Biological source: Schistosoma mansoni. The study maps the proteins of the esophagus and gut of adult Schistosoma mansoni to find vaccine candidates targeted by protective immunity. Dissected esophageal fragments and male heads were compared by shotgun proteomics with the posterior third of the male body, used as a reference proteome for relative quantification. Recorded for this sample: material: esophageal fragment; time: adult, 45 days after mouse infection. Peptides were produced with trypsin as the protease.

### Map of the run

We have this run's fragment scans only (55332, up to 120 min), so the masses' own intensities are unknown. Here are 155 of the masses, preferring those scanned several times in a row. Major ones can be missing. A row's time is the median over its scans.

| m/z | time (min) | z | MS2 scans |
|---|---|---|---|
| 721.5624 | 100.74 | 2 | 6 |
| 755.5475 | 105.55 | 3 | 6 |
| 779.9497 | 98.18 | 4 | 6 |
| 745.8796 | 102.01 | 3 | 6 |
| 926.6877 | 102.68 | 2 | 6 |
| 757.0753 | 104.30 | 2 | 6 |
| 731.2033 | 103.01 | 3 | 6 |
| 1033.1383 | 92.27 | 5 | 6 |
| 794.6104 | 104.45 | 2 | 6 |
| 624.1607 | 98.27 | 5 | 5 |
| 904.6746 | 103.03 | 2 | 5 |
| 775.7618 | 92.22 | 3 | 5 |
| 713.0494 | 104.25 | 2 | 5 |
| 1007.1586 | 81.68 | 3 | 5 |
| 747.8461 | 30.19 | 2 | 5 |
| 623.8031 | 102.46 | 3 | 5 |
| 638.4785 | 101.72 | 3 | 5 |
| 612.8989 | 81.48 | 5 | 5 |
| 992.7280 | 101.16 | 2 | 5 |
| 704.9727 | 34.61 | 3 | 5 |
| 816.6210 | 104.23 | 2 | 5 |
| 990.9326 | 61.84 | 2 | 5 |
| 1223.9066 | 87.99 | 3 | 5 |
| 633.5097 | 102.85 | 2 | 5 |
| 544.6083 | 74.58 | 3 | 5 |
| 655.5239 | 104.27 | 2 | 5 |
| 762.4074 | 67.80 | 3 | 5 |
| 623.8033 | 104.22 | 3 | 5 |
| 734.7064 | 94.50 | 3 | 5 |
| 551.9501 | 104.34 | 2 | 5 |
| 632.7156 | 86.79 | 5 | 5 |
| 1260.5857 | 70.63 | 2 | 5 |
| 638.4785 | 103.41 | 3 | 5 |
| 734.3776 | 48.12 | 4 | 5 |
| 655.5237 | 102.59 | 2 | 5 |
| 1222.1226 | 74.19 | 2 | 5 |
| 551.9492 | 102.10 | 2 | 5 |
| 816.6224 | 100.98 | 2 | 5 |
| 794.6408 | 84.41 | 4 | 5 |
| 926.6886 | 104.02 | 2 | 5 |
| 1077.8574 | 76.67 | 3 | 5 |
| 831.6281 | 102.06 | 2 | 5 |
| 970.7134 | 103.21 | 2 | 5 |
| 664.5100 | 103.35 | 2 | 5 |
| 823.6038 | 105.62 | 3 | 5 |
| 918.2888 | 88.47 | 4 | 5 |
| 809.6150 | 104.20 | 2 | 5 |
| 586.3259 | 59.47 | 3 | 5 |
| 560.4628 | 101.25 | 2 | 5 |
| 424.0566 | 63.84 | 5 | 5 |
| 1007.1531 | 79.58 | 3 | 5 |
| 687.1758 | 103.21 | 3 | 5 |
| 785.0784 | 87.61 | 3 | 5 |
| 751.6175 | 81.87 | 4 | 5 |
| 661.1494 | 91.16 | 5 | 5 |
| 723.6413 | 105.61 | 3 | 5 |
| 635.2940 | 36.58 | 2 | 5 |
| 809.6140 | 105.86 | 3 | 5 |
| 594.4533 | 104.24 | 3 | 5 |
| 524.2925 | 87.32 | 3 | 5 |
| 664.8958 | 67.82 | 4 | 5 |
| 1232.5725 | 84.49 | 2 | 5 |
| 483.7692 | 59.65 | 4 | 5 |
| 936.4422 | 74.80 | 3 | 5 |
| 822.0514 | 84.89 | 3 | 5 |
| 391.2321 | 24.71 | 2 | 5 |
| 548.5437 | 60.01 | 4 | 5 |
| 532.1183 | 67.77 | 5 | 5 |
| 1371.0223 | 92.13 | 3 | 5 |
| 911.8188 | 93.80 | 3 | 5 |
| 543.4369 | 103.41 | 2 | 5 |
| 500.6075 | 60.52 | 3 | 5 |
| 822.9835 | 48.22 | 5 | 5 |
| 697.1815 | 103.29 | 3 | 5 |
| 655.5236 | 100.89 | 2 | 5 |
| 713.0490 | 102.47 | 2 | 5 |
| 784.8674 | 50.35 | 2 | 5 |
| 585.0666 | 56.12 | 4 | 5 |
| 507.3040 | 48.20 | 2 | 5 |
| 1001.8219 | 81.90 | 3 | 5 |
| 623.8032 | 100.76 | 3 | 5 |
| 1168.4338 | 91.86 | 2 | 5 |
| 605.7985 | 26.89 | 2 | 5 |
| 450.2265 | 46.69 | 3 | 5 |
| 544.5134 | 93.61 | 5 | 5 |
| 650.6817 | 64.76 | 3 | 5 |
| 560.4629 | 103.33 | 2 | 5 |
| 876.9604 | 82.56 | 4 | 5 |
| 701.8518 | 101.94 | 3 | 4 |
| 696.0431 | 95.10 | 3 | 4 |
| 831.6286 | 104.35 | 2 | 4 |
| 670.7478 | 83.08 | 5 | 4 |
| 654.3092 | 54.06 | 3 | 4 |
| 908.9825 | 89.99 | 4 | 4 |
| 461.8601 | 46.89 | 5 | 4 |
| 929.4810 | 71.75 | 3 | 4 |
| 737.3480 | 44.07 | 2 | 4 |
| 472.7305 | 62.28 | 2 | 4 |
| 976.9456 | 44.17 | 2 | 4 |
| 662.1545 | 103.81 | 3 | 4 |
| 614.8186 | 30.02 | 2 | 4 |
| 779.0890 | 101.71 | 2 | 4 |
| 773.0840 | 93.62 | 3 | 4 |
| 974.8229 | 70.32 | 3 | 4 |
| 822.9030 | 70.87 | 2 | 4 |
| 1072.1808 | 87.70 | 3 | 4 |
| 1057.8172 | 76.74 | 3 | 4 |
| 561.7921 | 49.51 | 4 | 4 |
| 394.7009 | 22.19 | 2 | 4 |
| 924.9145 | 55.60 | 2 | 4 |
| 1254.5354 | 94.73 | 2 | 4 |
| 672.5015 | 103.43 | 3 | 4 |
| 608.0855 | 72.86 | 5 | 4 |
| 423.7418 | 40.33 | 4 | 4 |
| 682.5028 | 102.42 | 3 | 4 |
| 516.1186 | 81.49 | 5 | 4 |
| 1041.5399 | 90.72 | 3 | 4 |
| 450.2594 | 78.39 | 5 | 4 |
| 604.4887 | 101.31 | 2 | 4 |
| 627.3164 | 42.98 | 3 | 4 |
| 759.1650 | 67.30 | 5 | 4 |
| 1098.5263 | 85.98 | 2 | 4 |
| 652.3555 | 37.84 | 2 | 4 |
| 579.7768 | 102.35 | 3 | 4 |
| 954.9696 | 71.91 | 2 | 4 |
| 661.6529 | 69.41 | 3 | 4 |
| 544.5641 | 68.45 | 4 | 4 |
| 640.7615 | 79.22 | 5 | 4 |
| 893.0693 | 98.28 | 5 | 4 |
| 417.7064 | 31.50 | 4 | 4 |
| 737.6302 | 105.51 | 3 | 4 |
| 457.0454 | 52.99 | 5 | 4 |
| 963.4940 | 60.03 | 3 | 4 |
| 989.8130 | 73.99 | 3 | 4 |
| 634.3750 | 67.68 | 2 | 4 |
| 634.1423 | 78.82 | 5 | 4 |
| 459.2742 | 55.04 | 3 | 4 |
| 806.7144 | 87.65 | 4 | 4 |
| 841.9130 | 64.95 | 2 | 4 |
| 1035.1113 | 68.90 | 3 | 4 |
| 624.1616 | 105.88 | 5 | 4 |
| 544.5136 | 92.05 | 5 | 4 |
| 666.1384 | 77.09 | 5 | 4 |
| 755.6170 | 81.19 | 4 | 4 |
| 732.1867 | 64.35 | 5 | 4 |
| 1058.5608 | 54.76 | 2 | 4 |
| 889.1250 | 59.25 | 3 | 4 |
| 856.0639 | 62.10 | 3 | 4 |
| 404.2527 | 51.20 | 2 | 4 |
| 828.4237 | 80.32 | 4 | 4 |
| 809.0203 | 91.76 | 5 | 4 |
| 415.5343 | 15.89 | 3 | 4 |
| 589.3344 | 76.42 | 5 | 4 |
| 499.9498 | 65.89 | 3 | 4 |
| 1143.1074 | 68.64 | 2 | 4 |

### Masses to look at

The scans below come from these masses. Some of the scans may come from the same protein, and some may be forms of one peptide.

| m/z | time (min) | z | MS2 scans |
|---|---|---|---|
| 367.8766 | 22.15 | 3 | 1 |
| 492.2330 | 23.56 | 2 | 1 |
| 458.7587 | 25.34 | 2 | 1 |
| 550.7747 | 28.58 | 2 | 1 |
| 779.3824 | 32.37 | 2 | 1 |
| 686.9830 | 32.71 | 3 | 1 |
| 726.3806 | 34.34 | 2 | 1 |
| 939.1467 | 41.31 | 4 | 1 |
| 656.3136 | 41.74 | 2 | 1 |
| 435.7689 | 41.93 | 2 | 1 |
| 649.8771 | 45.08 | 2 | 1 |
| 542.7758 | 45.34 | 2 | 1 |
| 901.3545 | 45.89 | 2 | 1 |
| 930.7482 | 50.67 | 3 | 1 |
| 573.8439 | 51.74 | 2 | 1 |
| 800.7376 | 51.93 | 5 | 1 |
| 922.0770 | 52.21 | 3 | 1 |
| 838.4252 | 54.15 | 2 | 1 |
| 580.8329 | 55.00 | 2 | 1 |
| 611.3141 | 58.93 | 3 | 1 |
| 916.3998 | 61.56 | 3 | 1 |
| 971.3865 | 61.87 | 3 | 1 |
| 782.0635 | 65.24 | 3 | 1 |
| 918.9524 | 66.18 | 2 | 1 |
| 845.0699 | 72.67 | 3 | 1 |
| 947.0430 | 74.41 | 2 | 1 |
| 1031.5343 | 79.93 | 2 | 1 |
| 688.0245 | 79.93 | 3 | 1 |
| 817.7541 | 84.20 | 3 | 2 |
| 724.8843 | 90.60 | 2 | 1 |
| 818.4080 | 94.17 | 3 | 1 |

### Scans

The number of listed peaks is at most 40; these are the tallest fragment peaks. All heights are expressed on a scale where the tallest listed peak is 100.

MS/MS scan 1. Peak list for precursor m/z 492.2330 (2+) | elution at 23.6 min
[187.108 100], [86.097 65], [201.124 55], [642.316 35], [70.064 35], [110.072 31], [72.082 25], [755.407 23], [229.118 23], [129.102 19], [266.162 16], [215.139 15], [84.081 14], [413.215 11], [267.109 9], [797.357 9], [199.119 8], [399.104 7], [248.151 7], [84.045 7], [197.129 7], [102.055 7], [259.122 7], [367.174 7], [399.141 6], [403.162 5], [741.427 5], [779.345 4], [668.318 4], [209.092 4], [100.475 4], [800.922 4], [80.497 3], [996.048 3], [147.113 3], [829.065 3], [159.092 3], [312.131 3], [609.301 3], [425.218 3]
Possible identities:
- HKTWDEPA [0.90]
From: CSP domain-containing protein (G4LYZ0)
Assignments: 187.108 y2 | 266.162 b2 | 668.318 b5 | 797.357 b6 | 248.151 b2-H2O | 779.345 b6-H2O | 403.162 internal TWD | 70.064 imm. P | 84.045 imm. E-H2O | 84.081 imm. K-NH3 | 102.055 imm. E | 110.072 imm. H | 159.092 imm. W

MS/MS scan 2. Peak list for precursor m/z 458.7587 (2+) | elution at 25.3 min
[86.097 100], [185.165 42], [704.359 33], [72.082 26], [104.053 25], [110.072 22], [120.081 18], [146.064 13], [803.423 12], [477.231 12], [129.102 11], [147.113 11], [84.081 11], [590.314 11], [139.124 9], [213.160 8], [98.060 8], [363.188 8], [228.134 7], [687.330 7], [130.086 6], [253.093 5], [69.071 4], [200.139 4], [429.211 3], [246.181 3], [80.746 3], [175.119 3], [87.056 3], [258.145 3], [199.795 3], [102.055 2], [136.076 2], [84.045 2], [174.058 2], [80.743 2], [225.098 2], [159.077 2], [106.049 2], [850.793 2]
Possible identities:
- IVNLNSEK [0.99]
From: CSP domain-containing protein (G4LYZ0)
Assignments: 147.113 y1 | 363.188 y3 | 477.231 y4 | 590.314 y5 | 704.359 y6 | 803.423 y7 | 213.160 b2 | 129.102 y1-H2O | 130.086 y1-NH3 | 258.145 y2-H2O | 687.330 y6-NH3 | 185.165 a2 | 200.139 internal NL-CO | 228.134 internal NL | 429.211 internal NLNS | 72.082 imm. V | 84.045 imm. E-H2O | 84.081 imm. K-NH3 | 86.097 imm. L/I | 87.056 imm. N | 102.055 imm. E

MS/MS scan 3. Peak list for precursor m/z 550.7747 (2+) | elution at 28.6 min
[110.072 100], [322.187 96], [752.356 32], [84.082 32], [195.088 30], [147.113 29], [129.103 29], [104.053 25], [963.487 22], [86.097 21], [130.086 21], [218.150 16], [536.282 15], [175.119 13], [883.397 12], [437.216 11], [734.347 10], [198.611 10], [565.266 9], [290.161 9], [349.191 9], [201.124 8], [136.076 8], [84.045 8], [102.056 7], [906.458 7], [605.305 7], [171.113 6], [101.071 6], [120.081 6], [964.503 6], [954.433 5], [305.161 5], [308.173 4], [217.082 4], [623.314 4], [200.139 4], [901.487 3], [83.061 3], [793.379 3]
Possible identities:
- HGLEVSEMAK [0.99]
From: CPSF_A domain-containing protein (A0A5K4FB81)
Assignments: 147.113 y1 | 218.150 y2 | 349.191 y3 | 565.266 y5 | 793.379 y7 | 906.458 y8 | 963.487 y9 | 195.088 b2 | 308.173 b3 | 437.216 b4 | 536.282 b5 | 623.314 b6 | 752.356 b7 | 883.397 b8 | 954.433 b9 | 129.103 y1-H2O | 130.086 y1-NH3 | 200.139 y2-H2O | 201.124 y2-NH3 | 290.161 b3-H2O | 605.305 b6-H2O | 734.347 b7-H2O | 171.113 internal GL | 217.082 internal SE | 84.045 imm. E-H2O | 84.082 imm. K-NH3 | 86.097 imm. L/I | 102.056 imm. E | 104.053 imm. M | 110.072 imm. H

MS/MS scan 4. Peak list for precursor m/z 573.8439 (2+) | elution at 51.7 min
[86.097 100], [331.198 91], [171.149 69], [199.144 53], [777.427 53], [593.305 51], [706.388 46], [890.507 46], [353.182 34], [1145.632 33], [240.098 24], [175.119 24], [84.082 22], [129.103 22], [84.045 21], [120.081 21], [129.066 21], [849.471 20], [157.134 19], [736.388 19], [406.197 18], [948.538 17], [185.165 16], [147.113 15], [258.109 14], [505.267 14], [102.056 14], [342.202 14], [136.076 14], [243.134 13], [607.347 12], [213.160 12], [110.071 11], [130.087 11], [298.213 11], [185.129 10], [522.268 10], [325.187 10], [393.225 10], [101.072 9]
Possible identities:
- VVVLEYIPSK [0.99]
From: CPSF_A domain-containing protein (A0A5K4FB81)
Assignments: 147.113 y1 | 331.198 y3 | 607.347 y5 | 736.388 y6 | 849.471 y7 | 948.538 y8 | 199.144 b2 | 298.213 b3 | 129.103 y1-H2O | 130.087 y1-NH3 | 171.149 a2 | 185.165 internal VL-CO | 213.160 internal VL | 243.134 internal LE | 342.202 internal VLE | 406.197 internal LEY | 505.267 internal VLEY | 84.045 imm. E-H2O | 84.082 imm. K-NH3 | 86.097 imm. L/I | 102.056 imm. E | 136.076 imm. Y
Probably co-isolated: EQLAIAEFAR/2 at m/z 574.31, with 175.119 y1 | 258.109 b2 | 393.225 y3 | 522.268 y4 | 593.305 y5 | 706.388 y6 | 777.427 y7 | 890.507 y8

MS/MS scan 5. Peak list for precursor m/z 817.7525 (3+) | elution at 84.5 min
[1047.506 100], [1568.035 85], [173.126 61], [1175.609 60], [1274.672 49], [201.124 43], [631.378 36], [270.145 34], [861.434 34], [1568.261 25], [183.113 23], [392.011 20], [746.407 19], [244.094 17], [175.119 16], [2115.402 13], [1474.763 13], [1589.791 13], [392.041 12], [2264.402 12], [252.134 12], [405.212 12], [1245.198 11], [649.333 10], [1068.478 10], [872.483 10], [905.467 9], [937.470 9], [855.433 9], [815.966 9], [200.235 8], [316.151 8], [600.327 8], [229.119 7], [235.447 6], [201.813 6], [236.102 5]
Possible identities:
- LSSLDQFADSLVKWDDLITER [0.99]
From: Laminin beta chain-related (A0A5K4ERY9)
Assignments: 175.119 y1 | 405.212 y3 | 631.378 y5 | 746.407 y6 | 861.434 y7 | 1047.506 y8 | 1175.609 y9 | 1274.672 y10 | 201.124 b2 | 183.113 b2-H2O | 270.145 b3-H2O | 173.126 a2 | 229.119 internal LD | 244.094 internal DQ | 316.151 internal SLD

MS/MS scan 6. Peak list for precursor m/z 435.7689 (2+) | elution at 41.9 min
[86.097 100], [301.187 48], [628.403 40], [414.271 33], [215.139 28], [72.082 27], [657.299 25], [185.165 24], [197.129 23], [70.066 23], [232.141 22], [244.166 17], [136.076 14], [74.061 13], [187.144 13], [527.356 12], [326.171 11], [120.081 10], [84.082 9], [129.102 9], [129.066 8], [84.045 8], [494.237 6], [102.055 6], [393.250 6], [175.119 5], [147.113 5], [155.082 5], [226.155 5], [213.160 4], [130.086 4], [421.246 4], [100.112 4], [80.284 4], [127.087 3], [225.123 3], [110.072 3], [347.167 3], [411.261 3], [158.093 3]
Possible identities:
- EITLIGPK [0.99]
From: Laminin beta chain-related (A0A5K4ERY9)
Assignments: 147.113 y1 | 244.166 y2 | 301.187 y3 | 414.271 y4 | 527.356 y5 | 628.403 y6 | 129.102 y1-H2O | 130.086 y1-NH3 | 226.155 y2-H2O | 225.123 b2-H2O | 326.171 b3-H2O | 102.055 a1 | 215.139 a2 | 127.087 internal GP-CO | 155.082 internal GP | 70.066 imm. P | 74.061 imm. T | 84.045 imm. E-H2O | 84.082 imm. K-NH3 | 86.097 imm. L/I

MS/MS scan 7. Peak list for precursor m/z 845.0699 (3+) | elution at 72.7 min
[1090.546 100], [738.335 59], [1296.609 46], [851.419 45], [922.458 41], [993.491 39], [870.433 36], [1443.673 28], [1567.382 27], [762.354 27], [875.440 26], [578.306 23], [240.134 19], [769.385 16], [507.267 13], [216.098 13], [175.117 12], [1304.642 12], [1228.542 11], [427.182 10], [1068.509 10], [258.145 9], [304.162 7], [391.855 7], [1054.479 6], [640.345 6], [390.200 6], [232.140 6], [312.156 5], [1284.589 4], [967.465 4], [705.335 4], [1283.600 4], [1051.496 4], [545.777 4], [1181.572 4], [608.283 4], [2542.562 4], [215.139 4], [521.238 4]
Possible identities:
- LEFLHETPVDDFPAALC[Carbamidomethyl]AFQGR [0.90]
From: CPSF_A domain-containing protein (A0A5K4FB81)
Assignments: 175.117 y1 | 232.140 y2 | 507.267 y4 | 578.306 y5 | 738.335 y6 | 851.419 y7 | 922.458 y8 | 993.491 y9 | 1090.546 y10 | 545.777 y10++ | 390.200 b3 | 640.345 b5 | 769.385 b6 | 870.433 b7 | 1181.572 b10 | 1296.609 b11 | 1443.673 b12 | 215.139 a2 | 240.134 internal PAA | 312.156 internal PVD | 427.182 internal PVDD

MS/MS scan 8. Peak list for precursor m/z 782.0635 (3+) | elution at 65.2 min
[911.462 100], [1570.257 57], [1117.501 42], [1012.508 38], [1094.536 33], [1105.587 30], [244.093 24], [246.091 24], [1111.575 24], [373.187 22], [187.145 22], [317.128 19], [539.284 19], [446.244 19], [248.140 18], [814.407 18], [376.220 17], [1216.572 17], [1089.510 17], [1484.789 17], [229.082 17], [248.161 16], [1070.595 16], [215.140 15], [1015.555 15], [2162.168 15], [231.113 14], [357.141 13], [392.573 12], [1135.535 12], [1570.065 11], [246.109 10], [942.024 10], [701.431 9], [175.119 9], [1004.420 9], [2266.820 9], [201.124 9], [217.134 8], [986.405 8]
Possible identities:
- QFGSGDRWSIVVTPFQYGATK [0.90]
From: Laminin beta chain-related (A0A5K4ERY9)
Assignments: 248.161 y2 | 376.220 y4 | 539.284 y5 | 814.407 y7 | 911.462 y8 | 1012.508 y9 | 1111.575 y10 | 1094.536 y10-NH3 | 1004.420 b9-NH3 | 1117.501 b10-NH3 | 1216.572 b11-NH3 | 248.140 a2 | 201.124 internal SI | 373.187 internal PFQ

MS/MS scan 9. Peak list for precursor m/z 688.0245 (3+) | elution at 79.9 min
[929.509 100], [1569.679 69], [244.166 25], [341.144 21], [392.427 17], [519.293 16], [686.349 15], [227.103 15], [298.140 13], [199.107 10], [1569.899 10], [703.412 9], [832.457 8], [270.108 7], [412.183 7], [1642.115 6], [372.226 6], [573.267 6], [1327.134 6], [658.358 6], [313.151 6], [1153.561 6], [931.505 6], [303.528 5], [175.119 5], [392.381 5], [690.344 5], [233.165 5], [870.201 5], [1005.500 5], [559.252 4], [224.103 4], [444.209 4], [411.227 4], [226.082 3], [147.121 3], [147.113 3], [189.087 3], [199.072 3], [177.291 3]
Possible identities:
- ESAAAFLSENLPEAIFGAPK [0.90]
From: CPSF_A domain-containing protein (A0A5K4FB81)
Assignments: 147.113 y1 | 244.166 y2 | 372.226 y4 | 519.293 y5 | 703.412 y7 | 832.457 y8 | 929.509 y9 | 690.344 b7 | 199.072 b2-H2O | 270.108 b3-H2O | 341.144 b4-H2O | 412.183 b5-H2O | 559.252 b6-H2O | 189.087 a2 | 199.107 internal PE-CO | 227.103 internal PE | 298.140 internal PEA | 411.227 internal LPEA | 444.209 internal LSEN

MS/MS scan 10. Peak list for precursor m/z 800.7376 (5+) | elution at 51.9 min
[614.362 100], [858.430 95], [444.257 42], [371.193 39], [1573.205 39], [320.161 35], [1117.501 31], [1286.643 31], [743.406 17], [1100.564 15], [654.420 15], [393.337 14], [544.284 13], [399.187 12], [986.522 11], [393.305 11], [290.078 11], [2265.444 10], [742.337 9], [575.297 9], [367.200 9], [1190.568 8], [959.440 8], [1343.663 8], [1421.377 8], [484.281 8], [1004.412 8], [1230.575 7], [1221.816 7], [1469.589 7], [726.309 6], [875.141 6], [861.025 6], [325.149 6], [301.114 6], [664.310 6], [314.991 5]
Possible identities:
- VYGVC[Carbamidomethyl]EC[Carbamidomethyl]THNTAGENC[Carbamidomethyl]ETC[Carbamidomethyl]ADFHWNKPWMPATR via the M+1 peak [0.50]
- VYGVC[Carbamidomethyl]EC[Carbamidomethyl]THN[Deamidated]TAGENC[Carbamidomethyl]ETC[Carbamidomethyl]ADFHWNKPWMPATR [0.05]
- VYGVC[Carbamidomethyl]EC[Carbamidomethyl]THNTAGEN[Deamidated]C[Carbamidomethyl]ETC[Carbamidomethyl]ADFHWNKPWMPATR [0.05]
The extra dalton could be deamidation or an isotope peak.
From: Laminin beta chain-related (A0A5K4ERY9), if the peptide is right
Assignments, assuming the first: 444.257 y4 | 575.297 y5 | 858.430 y7 | 986.522 y8 | 1100.564 y9 | 1286.643 y10 | 320.161 b3 | 301.114 internal GEN

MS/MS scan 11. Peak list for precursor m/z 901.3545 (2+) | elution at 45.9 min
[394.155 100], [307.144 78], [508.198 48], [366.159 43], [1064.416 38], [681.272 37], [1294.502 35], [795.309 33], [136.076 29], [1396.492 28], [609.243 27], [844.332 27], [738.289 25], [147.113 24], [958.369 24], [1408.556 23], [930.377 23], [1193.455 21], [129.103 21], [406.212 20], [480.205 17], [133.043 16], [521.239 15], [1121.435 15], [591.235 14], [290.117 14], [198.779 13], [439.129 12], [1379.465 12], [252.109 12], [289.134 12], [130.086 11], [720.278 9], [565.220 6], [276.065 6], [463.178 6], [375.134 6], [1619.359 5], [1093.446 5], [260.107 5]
Possible identities:
- C[Pyro-carbamidomethyl]LHNTEGYYC[Carbamidomethyl]DVC[Carbamidomethyl]K [0.70]
From: Laminin beta chain-related (A0A5K4ERY9), if the peptide is right
Assignments: 147.113 y1 | 307.144 y2 | 406.212 y3 | 521.239 y4 | 681.272 y5 | 844.332 y6 | 1064.416 y8 | 1193.455 y9 | 1294.502 y10 | 1408.556 y11 | 394.155 b3 | 508.198 b4 | 609.243 b5 | 738.289 b6 | 795.309 b7 | 958.369 b8 | 1121.435 b9 | 1396.492 b11 | 129.103 y1-H2O | 130.086 y1-NH3 | 289.134 y2-H2O | 290.117 y2-NH3 | 591.235 b5-H2O | 720.278 b6-H2O | 1379.465 b11-NH3 | 366.159 a3 | 480.205 a4 | 930.377 a8 | 1093.446 a9 | 252.109 internal HN | 260.107 internal VC[Carbamidomethyl] | 276.065 internal C[Carbamidomethyl]D | 375.134 internal C[Carbamidomethyl]DV | 439.129 internal YC[Carbamidomethyl]D | 133.043 imm. C(cam) | 136.076 imm. Y

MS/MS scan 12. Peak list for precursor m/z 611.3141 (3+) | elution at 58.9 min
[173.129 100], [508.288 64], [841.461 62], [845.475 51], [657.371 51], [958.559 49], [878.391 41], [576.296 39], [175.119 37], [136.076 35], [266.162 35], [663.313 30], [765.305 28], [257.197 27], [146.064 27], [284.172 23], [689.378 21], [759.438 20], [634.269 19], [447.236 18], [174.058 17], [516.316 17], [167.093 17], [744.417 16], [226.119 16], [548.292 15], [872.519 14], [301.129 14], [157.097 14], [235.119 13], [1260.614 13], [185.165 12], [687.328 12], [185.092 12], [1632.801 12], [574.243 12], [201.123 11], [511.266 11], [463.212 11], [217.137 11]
Possible identities:
- [Acetyl]-MEPPHMLIPSPIYHK [0.99]
From: CSP domain-containing protein (G4LYZ0)
Assignments: 284.172 y2 | 447.236 y3 | 657.371 y5 | 841.461 y7 | 174.058 b1 | 634.269 b5 | 765.305 b6 | 878.391 b7 | 266.162 y2-H2O | 146.064 a1 | 463.212 internal PPHM | 511.266 internal PIYH | 576.296 internal PPHML | 689.378 internal PPHMLI | 136.076 imm. Y
Probably co-isolated: SIDSDGDGKLTLDDLIR/3 at m/z 611.65, with 175.119 y1 | 201.123 b2 | 516.316 y4 | 845.475 y7 | 958.559 y8 | 1632.801 y15

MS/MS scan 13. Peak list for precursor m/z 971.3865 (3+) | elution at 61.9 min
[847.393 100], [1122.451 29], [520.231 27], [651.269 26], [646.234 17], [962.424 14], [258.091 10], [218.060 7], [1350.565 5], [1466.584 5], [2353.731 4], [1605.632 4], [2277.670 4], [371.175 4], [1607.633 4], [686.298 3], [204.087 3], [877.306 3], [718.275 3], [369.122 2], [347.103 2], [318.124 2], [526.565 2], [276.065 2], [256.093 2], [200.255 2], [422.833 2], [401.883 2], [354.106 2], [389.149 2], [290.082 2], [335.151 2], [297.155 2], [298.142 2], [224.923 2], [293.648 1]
Possible identities:
- GC[Carbamidomethyl]EPC[Carbamidomethyl]LC[Carbamidomethyl]DPTGSIDDLC[Carbamidomethyl]DPVMGQC[Carbamidomethyl]R [0.90]
From: Laminin beta chain-related (A0A5K4ERY9)
Assignments: 335.151 y2 | 520.231 y4 | 651.269 y5 | 847.393 y7 | 962.424 y8 | 1122.451 y9 | 1350.565 y11 | 218.060 b2 | 347.103 b3 | 877.306 b7 | 318.124 y2-NH3 | 258.091 internal PC[Carbamidomethyl] | 276.065 internal C[Carbamidomethyl]D | 290.082 internal C[Carbamidomethyl]E | 371.175 internal PC[Carbamidomethyl]L | 389.149 internal LC[Carbamidomethyl]D | 646.234 internal PC[Carbamidomethyl]LC[Carbamidomethyl]D

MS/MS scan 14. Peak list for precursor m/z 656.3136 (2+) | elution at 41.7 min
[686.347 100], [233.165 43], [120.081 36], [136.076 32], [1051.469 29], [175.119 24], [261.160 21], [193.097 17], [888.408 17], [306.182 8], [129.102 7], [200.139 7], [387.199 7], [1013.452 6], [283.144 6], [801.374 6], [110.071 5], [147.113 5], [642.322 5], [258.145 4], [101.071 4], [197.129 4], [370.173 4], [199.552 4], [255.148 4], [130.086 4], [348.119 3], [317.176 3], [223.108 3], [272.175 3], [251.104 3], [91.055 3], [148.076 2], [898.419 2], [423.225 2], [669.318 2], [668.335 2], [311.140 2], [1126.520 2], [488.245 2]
Possible identities:
- LFYSDPTTPDR [0.99]
From: Laminin beta chain-related (A0A5K4ERY9)
Assignments: 175.119 y1 | 387.199 y3 | 488.245 y4 | 686.347 y6 | 801.374 y7 | 888.408 y8 | 1051.469 y9 | 261.160 b2 | 370.173 y3-NH3 | 668.335 y6-H2O | 669.318 y6-NH3 | 233.165 a2 | 223.108 internal YS-CO | 251.104 internal YS | 283.144 internal FY-CO | 311.140 internal FY | 120.081 imm. F | 136.076 imm. Y

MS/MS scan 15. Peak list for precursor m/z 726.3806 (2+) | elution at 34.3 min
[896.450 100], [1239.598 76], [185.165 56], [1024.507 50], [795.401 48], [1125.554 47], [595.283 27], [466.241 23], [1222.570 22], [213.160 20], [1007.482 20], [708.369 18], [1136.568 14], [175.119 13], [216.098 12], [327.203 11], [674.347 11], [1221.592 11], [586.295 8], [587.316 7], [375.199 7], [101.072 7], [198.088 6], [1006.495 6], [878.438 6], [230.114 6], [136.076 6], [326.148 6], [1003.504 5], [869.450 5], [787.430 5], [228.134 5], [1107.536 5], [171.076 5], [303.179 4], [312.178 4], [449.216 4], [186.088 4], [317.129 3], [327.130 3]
Possible identities:
- VINTQTSIEYQR [0.99]
From: Laminin beta chain-related (A0A5K4ERY9)
Assignments: 175.119 y1 | 303.179 y2 | 466.241 y3 | 595.283 y4 | 708.369 y5 | 795.401 y6 | 896.450 y7 | 1024.507 y8 | 1125.554 y9 | 1239.598 y10 | 213.160 b2 | 327.203 b3 | 449.216 y3-NH3 | 878.438 y7-H2O | 1006.495 y8-H2O | 1007.482 y8-NH3 | 1107.536 y9-H2O | 1221.592 y10-H2O | 1222.570 y10-NH3 | 185.165 a2 | 198.088 internal NT-H2O | 216.098 internal NT | 228.134 internal IN | 230.114 internal TQ | 101.072 imm. Q | 136.076 imm. Y

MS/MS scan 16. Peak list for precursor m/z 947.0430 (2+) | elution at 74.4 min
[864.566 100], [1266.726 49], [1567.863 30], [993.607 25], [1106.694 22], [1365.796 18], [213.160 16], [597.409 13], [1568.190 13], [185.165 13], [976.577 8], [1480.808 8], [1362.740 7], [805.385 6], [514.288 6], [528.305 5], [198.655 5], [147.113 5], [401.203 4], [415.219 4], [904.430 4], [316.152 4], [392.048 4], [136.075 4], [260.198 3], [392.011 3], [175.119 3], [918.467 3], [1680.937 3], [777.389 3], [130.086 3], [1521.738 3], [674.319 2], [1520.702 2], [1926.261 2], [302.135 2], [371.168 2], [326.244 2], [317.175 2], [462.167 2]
Possible identities:
- VIISDVC[Carbamidomethyl]LEPGLPIVLR [0.90]
From: Laminin beta chain-related (A0A5K4ERY9)
Assignments: 175.119 y1 | 597.409 y5 | 864.566 y8 | 993.607 y9 | 1106.694 y10 | 1266.726 y11 | 1365.796 y12 | 1480.808 y13 | 1567.863 y14 | 1680.937 y15 | 213.160 b2 | 326.244 b3 | 528.305 b5 | 976.577 y9-NH3 | 185.165 a2 | 302.135 internal SDV | 316.152 internal ISD | 415.219 internal ISDV | 462.167 internal SDVC[Carbamidomethyl]

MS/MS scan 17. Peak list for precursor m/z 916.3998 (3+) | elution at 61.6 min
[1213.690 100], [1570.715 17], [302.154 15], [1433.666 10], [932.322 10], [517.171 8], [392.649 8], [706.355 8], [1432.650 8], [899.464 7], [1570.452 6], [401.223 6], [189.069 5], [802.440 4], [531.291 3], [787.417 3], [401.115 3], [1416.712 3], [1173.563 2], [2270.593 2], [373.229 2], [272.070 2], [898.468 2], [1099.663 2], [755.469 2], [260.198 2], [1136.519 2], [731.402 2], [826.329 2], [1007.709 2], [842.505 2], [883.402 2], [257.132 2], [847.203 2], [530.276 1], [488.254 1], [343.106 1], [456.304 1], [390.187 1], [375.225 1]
Possible identities:
- [Gln->pyro-Glu]-QC[Carbamidomethyl]EC[Carbamidomethyl]SGNIAVNVPGSC[Carbamidomethyl]DPITGQC[Carbamidomethyl]LK [0.90]
From: Laminin beta chain-related (A0A5K4ERY9)
Assignments: 260.198 y2 | 706.355 y6 | 1432.650 y13 | 272.070 b2 | 401.115 b3 | 932.322 b8 | 530.276 y4-H2O | 401.223 y7-H2O++ | 898.468 y8-H2O | 899.464 y8-NH3

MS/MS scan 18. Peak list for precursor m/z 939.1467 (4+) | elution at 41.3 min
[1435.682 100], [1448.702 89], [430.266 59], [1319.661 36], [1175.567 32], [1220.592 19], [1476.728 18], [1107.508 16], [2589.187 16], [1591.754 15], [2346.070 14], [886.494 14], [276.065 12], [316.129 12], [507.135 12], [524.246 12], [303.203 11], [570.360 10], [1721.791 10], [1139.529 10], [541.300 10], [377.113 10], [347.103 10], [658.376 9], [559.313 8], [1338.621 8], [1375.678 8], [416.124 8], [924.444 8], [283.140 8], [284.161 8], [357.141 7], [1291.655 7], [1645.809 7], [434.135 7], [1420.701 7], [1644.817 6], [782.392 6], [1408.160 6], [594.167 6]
Possible identities:
- GC[Carbamidomethyl]TDC[Carbamidomethyl]AC[Carbamidomethyl]DPQGSVSLQC[Carbamidomethyl]HEDTSLC[Carbamidomethyl]EC[Carbamidomethyl]RPGIVGK [0.90]
From: Laminin beta chain-related (A0A5K4ERY9)
Assignments: 303.203 y3 | 570.360 y6 | 886.494 y8 | 1175.567 y10 | 1375.678 y12 | 1476.728 y13 | 1591.754 y14 | 2346.070 y20 | 2589.187 y23 | 434.135 b4 | 594.167 b5 | 416.124 b4-H2O | 283.140 internal PQG | 347.103 internal DC[Carbamidomethyl]A | 377.113 internal C[Carbamidomethyl]TD | 507.135 internal DC[Carbamidomethyl]AC[Carbamidomethyl]

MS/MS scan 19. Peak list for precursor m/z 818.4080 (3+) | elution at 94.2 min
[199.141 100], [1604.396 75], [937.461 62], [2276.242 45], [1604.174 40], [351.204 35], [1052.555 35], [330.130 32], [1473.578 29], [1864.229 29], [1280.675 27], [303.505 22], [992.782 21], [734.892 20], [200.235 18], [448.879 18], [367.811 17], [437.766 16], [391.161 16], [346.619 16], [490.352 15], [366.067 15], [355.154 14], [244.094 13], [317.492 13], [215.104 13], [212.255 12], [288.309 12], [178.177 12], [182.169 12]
Possible identities:
- VDDVELFDQITQLTEQIDGFK [0.60]
From: Laminin beta chain-related (A0A5K4ERY9), if the peptide is right
Assignments: 351.204 y3 | 937.461 y8 | 215.104 b2 | 330.130 b3

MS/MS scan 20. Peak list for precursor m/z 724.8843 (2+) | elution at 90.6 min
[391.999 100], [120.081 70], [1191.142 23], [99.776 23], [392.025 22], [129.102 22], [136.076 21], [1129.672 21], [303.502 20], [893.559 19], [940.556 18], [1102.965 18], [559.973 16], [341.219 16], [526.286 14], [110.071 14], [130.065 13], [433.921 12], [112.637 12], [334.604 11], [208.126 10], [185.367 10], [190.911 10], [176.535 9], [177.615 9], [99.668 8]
Possible identities: not identified

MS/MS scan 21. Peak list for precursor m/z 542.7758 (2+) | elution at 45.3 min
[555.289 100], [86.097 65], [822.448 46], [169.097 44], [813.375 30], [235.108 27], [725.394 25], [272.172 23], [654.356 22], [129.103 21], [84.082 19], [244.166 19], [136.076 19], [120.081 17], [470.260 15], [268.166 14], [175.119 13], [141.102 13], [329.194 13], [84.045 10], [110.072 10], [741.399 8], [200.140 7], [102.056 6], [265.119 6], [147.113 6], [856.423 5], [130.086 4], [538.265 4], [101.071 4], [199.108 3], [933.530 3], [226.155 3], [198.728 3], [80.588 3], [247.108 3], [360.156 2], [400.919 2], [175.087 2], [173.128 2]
Possible identities:
- DFPAVPEGPR [0.99]
From: Laminin beta chain-related (A0A5K4ERY9)
Assignments: 175.119 y1 | 272.172 y2 | 329.194 y3 | 555.289 y5 | 654.356 y6 | 725.394 y7 | 822.448 y8 | 360.156 b3 | 813.375 b8 | 538.265 y5-NH3 | 235.108 a2 | 141.102 internal PA-CO | 169.097 internal PA | 268.166 internal PAV | 84.045 imm. E-H2O | 102.056 imm. E | 120.081 imm. F

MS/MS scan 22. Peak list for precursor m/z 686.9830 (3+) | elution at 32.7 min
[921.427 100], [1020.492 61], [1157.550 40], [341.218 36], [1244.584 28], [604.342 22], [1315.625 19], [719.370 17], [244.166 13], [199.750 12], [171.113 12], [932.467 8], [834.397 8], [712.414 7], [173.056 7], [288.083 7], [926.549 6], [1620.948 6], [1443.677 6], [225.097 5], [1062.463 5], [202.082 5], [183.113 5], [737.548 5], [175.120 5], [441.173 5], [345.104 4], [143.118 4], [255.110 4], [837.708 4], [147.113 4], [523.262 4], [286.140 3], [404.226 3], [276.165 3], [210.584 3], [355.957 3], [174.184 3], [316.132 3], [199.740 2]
Possible identities:
- IGDGDASGAASHVSDDSLQTR [0.99]
From: Protein-tyrosine-phosphatase (A0A3Q0KEX7)
Assignments: 175.120 y1 | 276.165 y2 | 404.226 y3 | 604.342 y5 | 719.370 y6 | 834.397 y7 | 921.427 y8 | 1020.492 y9 | 1157.550 y10 | 1244.584 y11 | 1315.625 y12 | 1443.677 y14 | 171.113 b2 | 286.140 b3 | 143.118 a2 | 173.056 internal GD | 225.097 internal SH | 288.083 internal DGD | 345.104 internal GDGD

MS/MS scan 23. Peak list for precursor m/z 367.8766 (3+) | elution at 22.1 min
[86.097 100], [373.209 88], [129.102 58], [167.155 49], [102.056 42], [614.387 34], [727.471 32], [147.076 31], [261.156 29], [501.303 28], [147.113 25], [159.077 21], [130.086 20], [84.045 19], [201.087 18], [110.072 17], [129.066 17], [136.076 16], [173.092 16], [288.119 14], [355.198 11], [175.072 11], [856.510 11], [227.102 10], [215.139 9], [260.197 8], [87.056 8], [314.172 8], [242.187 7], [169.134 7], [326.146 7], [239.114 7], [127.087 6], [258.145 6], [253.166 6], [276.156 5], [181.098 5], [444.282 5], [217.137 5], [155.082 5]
Possible identities:
- SSAEIIKPEK [0.99]
From: Laminin beta chain-related (A0A5K4ERY9)
Assignments: 147.113 y1 | 276.156 y2 | 373.209 y3 | 501.303 y4 | 614.387 y5 | 727.471 y6 | 856.510 y7 | 175.072 b2 | 129.102 y1-H2O | 130.086 y1-NH3 | 258.145 y2-H2O | 355.198 y3-H2O | 147.076 a2 | 159.077 internal SA | 173.092 internal AE-CO | 201.087 internal AE | 227.102 internal PE | 242.187 internal IK | 288.119 internal SAE | 314.172 internal AEI | 84.045 imm. E-H2O | 86.097 imm. L/I | 102.056 imm. E

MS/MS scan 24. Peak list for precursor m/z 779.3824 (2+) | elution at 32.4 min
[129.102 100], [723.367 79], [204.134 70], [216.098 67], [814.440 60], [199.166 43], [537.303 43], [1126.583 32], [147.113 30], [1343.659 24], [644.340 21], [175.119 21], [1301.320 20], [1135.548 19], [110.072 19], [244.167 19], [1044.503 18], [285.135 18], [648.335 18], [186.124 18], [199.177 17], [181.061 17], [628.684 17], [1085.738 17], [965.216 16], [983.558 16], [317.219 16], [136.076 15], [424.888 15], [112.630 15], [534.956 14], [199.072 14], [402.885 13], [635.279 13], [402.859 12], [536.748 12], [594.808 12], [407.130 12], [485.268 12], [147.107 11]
Possible identities:
- SQSEGAFKGEYGIGK [0.99]
From: CSP domain-containing protein (G4LYZ0)
Assignments: 147.113 y1 | 204.134 y2 | 317.219 y3 | 537.303 y5 | 723.367 y7 | 1126.583 y11 | 216.098 b2 | 129.102 y1-H2O | 186.124 y2-H2O | 648.335 y6-H2O | 199.072 b2-NH3 | 136.076 imm. Y

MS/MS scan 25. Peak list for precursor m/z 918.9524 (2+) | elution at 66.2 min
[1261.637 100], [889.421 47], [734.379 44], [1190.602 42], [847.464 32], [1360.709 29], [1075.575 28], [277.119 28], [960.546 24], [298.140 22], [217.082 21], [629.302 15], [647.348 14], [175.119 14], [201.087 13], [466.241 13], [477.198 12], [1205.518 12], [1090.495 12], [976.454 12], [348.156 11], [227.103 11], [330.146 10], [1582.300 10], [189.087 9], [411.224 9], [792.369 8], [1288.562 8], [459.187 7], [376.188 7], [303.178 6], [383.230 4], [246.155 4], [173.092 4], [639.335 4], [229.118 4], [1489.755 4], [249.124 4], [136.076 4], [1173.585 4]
Possible identities:
- EAFEVADDLLSSTNVAR [0.99]
From: Laminin beta chain-related (A0A5K4ERY9)
Assignments: 175.119 y1 | 246.155 y2 | 647.348 y6 | 734.379 y7 | 847.464 y8 | 960.546 y9 | 1075.575 y10 | 1190.602 y11 | 1261.637 y12 | 1360.709 y13 | 1489.755 y14 | 201.087 b2 | 348.156 b3 | 477.198 b4 | 1173.585 y11-NH3 | 330.146 b3-H2O | 459.187 b4-H2O | 173.092 a2 | 189.087 internal ST | 229.118 internal EV | 249.124 internal FE-CO | 277.119 internal FE | 376.188 internal FEV
Probably co-isolated: SEIPEALLDSNSFM[Oxidation]DNSPYYYQR/3 at m/z 919.08, with 217.082 b2 | 303.178 y2 | 466.241 y3 | 629.302 y4 | 792.369 y5 | 889.421 y6 | 976.454 y7 | 1090.495 y8 | 1205.518 y9

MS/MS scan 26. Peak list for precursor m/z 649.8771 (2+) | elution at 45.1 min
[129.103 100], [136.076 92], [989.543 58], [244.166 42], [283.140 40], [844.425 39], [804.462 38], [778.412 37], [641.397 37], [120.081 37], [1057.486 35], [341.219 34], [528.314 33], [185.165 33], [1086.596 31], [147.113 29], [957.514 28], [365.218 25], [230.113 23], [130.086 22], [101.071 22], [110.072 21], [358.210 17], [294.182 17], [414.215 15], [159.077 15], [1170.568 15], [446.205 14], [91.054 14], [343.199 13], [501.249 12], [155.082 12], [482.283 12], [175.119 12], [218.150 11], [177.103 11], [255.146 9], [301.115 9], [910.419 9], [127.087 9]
Possible identities:
- IVPGQYLAVNPK [0.99]
From: CPSF_A domain-containing protein (A0A5K4FB81)
Assignments: 147.113 y1 | 244.166 y2 | 358.210 y3 | 528.314 y5 | 641.397 y6 | 804.462 y7 | 989.543 y9 | 1086.596 y10 | 129.103 y1-H2O | 130.086 y1-NH3 | 185.165 a2 | 283.140 internal PGQ | 446.205 internal PGQY | 101.071 imm. Q | 136.076 imm. Y
Probably co-isolated: TGAILTIEC[Carbamidomethyl]PPK/2 at m/z 650.35, with 159.077 b2 | 230.113 b3 | 341.219 y3 | 343.199 b4 | 501.249 y4 | 844.425 y7 | 957.514 y8

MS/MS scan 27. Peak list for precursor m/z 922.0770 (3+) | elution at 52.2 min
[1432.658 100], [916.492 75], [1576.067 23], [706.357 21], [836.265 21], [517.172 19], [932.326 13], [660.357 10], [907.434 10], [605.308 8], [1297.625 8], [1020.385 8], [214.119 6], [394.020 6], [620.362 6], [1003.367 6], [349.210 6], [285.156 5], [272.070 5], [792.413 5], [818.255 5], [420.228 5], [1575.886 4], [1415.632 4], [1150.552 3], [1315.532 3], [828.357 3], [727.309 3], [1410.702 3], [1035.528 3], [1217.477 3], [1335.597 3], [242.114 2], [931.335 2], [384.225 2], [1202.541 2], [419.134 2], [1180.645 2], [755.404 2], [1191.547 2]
Possible identities:
- QC[Carbamidomethyl]EC[Carbamidomethyl]SGNIAVNVPGSC[Carbamidomethyl]DPITGQC[Carbamidomethyl]LK [0.90]
From: Laminin beta chain-related (A0A5K4ERY9)
Assignments: 420.228 y3 | 605.308 y5 | 706.357 y6 | 916.492 y8 | 1191.547 y10 | 1335.597 y12 | 1432.658 y13 | 836.265 b7 | 1020.385 b9 | 1415.632 y13-NH3 | 272.070 b2-NH3 | 818.255 b7-H2O | 931.335 b8-H2O | 932.326 b8-NH3 | 1003.367 b9-NH3 | 1315.532 b12-NH3 | 214.119 internal VN | 242.114 internal PGS | 285.156 internal GNI | 384.225 internal AVNV | 419.134 internal C[Carbamidomethyl]SGN | 517.172 internal PGSC[Carbamidomethyl]D
Probably co-isolated: EAFSLFDKDGDGTITTK/2 at m/z 922.95, with 349.210 y3 | 620.362 y6 | 792.413 y8 | 907.434 y9 | 1035.528 y10 | 1150.552 y11 | 1297.625 y12 | 1410.702 y13

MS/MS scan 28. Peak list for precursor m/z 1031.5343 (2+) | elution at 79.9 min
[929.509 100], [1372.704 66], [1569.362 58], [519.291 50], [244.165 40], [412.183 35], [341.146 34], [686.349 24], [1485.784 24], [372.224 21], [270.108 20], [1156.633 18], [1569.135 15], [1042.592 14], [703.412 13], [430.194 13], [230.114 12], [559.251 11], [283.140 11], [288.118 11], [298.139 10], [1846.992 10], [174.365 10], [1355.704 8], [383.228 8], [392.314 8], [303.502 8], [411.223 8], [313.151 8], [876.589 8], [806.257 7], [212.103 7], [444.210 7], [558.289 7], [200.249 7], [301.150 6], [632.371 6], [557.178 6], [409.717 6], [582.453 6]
Same neutral mass as scan 9, at another charge and at about the same time. Shared peaks include that scan's y2, y4, y5, y7 and y9.
Possible identities:
- ESAAAFLSENLPEAIFGAPK [0.99]
From: CPSF_A domain-containing protein (A0A5K4FB81)
Assignments: 244.165 y2 | 372.224 y4 | 519.291 y5 | 632.371 y6 | 703.412 y7 | 929.509 y9 | 1042.592 y10 | 1156.633 y11 | 1372.704 y13 | 1485.784 y14 | 288.118 b3 | 430.194 b5 | 270.108 b3-H2O | 341.146 b4-H2O | 412.183 b5-H2O | 559.251 b6-H2O | 212.103 internal SAA-H2O | 230.114 internal SAA | 298.139 internal PEA | 301.150 internal SAAA | 411.223 internal LPEA | 444.210 internal LSEN | 558.289 internal PEAIF

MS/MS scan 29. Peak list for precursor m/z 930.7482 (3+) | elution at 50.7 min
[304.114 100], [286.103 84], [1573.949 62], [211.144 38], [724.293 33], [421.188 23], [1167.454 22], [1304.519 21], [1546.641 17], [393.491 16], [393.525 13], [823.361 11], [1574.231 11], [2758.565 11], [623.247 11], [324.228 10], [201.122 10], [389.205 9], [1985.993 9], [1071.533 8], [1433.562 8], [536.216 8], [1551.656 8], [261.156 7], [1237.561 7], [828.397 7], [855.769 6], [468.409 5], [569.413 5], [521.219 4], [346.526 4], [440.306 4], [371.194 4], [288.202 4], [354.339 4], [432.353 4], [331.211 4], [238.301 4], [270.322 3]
Possible identities:
- STDLPIISC[Carbamidomethyl]EQLEHNDDVTSDC[Carbamidomethyl]NK [0.90]
From: Protein-tyrosine-phosphatase (A0A3Q0KEX7)
Assignments: 261.156 y2 | 421.188 y3 | 536.216 y4 | 623.247 y5 | 724.293 y6 | 823.361 y7 | 1167.454 y10 | 1304.519 y11 | 1433.562 y12 | 1546.641 y13 | 304.114 b3 | 286.103 b3-H2O | 201.122 internal IS | 211.144 internal LP | 324.228 internal LPI | 371.194 internal EQL

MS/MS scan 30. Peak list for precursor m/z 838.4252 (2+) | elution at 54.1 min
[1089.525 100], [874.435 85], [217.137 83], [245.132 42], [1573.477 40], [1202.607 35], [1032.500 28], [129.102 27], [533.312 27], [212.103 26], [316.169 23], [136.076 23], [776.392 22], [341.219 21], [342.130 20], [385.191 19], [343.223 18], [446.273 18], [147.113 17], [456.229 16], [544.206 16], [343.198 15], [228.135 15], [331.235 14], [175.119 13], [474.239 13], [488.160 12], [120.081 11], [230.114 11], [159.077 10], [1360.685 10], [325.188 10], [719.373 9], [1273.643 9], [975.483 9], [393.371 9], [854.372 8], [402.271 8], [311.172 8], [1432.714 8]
Possible identities:
- MIASALGGTPEDMALAK [0.99]
From: CPSF_A domain-containing protein (A0A5K4FB81)
Assignments: 147.113 y1 | 331.235 y3 | 402.271 y4 | 533.312 y5 | 874.435 y8 | 975.483 y9 | 1032.500 y10 | 1089.525 y11 | 1202.607 y12 | 1273.643 y13 | 1360.685 y14 | 245.132 b2 | 316.169 b3 | 474.239 b5 | 129.102 y1-H2O | 385.191 b4-H2O | 456.229 b5-H2O | 217.137 a2 | 159.077 internal AS | 212.103 internal ASA-H2O | 228.135 internal LGG | 230.114 internal ASA | 342.130 internal PED | 343.198 internal IASA | 544.206 internal PEDMA

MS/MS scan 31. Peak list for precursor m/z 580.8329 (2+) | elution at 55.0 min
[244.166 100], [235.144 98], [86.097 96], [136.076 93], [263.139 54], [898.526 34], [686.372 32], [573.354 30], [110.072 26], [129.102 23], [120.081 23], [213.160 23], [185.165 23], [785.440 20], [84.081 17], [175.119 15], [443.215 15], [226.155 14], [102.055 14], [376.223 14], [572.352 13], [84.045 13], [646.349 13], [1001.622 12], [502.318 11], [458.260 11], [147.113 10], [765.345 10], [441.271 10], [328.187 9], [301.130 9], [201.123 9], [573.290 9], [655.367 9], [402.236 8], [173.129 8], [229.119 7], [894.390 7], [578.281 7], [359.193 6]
Possible identities:
- YVIVLDVDPK [0.99]
From: Laminin beta chain-related (A0A5K4ERY9)
Assignments: 147.113 y1 | 244.166 y2 | 359.193 y3 | 458.260 y4 | 573.290 y5 | 686.372 y6 | 785.440 y7 | 898.526 y8 | 263.139 b2 | 376.223 b3 | 129.102 y1-H2O | 226.155 y2-H2O | 235.144 a2 | 185.165 internal VI-CO | 201.123 internal LD-CO | 213.160 internal VI | 229.119 internal LD | 328.187 internal VLD | 441.271 internal IVLD | 443.215 internal LDVD | 84.081 imm. K-NH3 | 86.097 imm. L/I | 136.076 imm. Y

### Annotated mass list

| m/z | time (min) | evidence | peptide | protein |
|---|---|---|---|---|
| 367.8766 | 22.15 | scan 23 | SSAEIIKPEK | Laminin beta chain-related (A0A5K4ERY9) |
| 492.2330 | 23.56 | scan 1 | HKTWDEPA | CSP domain-containing protein (G4LYZ0) |
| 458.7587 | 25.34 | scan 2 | IVNLNSEK | CSP domain-containing protein (G4LYZ0) |
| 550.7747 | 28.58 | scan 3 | HGLEVSEMAK | CPSF_A domain-containing protein (A0A5K4FB81) |
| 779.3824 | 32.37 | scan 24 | SQSEGAFKGEYGIGK | CSP domain-containing protein (G4LYZ0) |
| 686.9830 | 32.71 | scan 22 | IGDGDASGAASHVSDDSLQTR | Protein-tyrosine-phosphatase (A0A3Q0KEX7) |
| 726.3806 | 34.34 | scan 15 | VINTQTSIEYQR | Laminin beta chain-related (A0A5K4ERY9) |
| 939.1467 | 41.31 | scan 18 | GC[Carbamidomethyl]TDC[Carbamidomethyl]AC[Carbamidomethyl]DPQGSVSLQC[Carbamidomethyl]HEDTSLC[Carbamidomethyl]EC[Carbamidomethyl]RPGIVGK | Laminin beta chain-related (A0A5K4ERY9) |
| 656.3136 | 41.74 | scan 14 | LFYSDPTTPDR | Laminin beta chain-related (A0A5K4ERY9) |
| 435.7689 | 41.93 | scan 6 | EITLIGPK | Laminin beta chain-related (A0A5K4ERY9) |
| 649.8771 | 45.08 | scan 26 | IVPGQYLAVNPK | CPSF_A domain-containing protein (A0A5K4FB81) |
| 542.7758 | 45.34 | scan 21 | DFPAVPEGPR | Laminin beta chain-related (A0A5K4ERY9) |
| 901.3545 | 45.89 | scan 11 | C[Pyro-carbamidomethyl]LHNTEGYYC[Carbamidomethyl]DVC[Carbamidomethyl]K (uncertain) | Laminin beta chain-related (A0A5K4ERY9), if the peptide is right |
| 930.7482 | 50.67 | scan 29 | STDLPIISC[Carbamidomethyl]EQLEHNDDVTSDC[Carbamidomethyl]NK | Protein-tyrosine-phosphatase (A0A3Q0KEX7) |
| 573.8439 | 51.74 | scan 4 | VVVLEYIPSK | CPSF_A domain-containing protein (A0A5K4FB81) |
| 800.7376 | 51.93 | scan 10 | VYGVC[Carbamidomethyl]EC[Carbamidomethyl]THNTAGENC[Carbamidomethyl]ETC[Carbamidomethyl]ADFHWNKPWMPATR via the M+1 peak (only a guess) | Laminin beta chain-related (A0A5K4ERY9), if the peptide is right |
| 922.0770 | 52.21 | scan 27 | QC[Carbamidomethyl]EC[Carbamidomethyl]SGNIAVNVPGSC[Carbamidomethyl]DPITGQC[Carbamidomethyl]LK | Laminin beta chain-related (A0A5K4ERY9) |
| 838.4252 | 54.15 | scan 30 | MIASALGGTPEDMALAK | CPSF_A domain-containing protein (A0A5K4FB81) |
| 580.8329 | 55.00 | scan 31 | YVIVLDVDPK | Laminin beta chain-related (A0A5K4ERY9) |
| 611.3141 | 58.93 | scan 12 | [Acetyl]-MEPPHMLIPSPIYHK | CSP domain-containing protein (G4LYZ0) |
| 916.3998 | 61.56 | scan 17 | [Gln->pyro-Glu]-QC[Carbamidomethyl]EC[Carbamidomethyl]SGNIAVNVPGSC[Carbamidomethyl]DPITGQC[Carbamidomethyl]LK | Laminin beta chain-related (A0A5K4ERY9) |
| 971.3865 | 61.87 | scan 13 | GC[Carbamidomethyl]EPC[Carbamidomethyl]LC[Carbamidomethyl]DPTGSIDDLC[Carbamidomethyl]DPVMGQC[Carbamidomethyl]R | Laminin beta chain-related (A0A5K4ERY9) |
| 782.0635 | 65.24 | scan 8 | QFGSGDRWSIVVTPFQYGATK | Laminin beta chain-related (A0A5K4ERY9) |
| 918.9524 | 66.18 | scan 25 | EAFEVADDLLSSTNVAR | Laminin beta chain-related (A0A5K4ERY9) |
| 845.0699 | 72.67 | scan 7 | LEFLHETPVDDFPAALC[Carbamidomethyl]AFQGR | CPSF_A domain-containing protein (A0A5K4FB81) |
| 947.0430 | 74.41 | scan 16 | VIISDVC[Carbamidomethyl]LEPGLPIVLR | Laminin beta chain-related (A0A5K4ERY9) |
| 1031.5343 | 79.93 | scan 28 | ESAAAFLSENLPEAIFGAPK | CPSF_A domain-containing protein (A0A5K4FB81) |
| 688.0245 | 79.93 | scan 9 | ESAAAFLSENLPEAIFGAPK | CPSF_A domain-containing protein (A0A5K4FB81) |
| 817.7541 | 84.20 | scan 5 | LSSLDQFADSLVKWDDLITER | Laminin beta chain-related (A0A5K4ERY9) |
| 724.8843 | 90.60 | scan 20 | unassigned | - |
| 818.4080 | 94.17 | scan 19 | VDDVELFDQITQLTEQIDGFK (uncertain) | Laminin beta chain-related (A0A5K4ERY9), if the peptide is right |

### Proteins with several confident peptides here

- Scans 1, 2, 12 and 24: 4 peptides of CSP domain-containing protein (G4LYZ0). These scans cover residues 1-15, 21-35 and 97-112 of its 112 residues.
- Scans 3, 4, 7, 9, 26, 28 and 30: 6 peptides of CPSF_A domain-containing protein (A0A5K4FB81). These scans cover residues 87-96, 115-126, 440-449, 828-864 and 945-966 of its 1226 residues.
- Scans 5, 6, 8, 13, 14, 15, 16, 17, 18, 21, 23, 25, 27 and 31: 13 peptides of Laminin beta chain-related (A0A5K4ERY9). These scans cover residues 199-208, 311-320, 589-596, 601-631, 648-664, 787-819, 939-963, 1040-1064, 1080-1090, 1218-1238, 1295-1306 and 1644-1660 of its 1781 residues. Scans 10, 11 and 19 may belong here too.
- Scans 22 and 29: 2 peptides of Protein-tyrosine-phosphatase (A0A3Q0KEX7). These scans cover residues 433-453 and 517-540 of its 689 residues.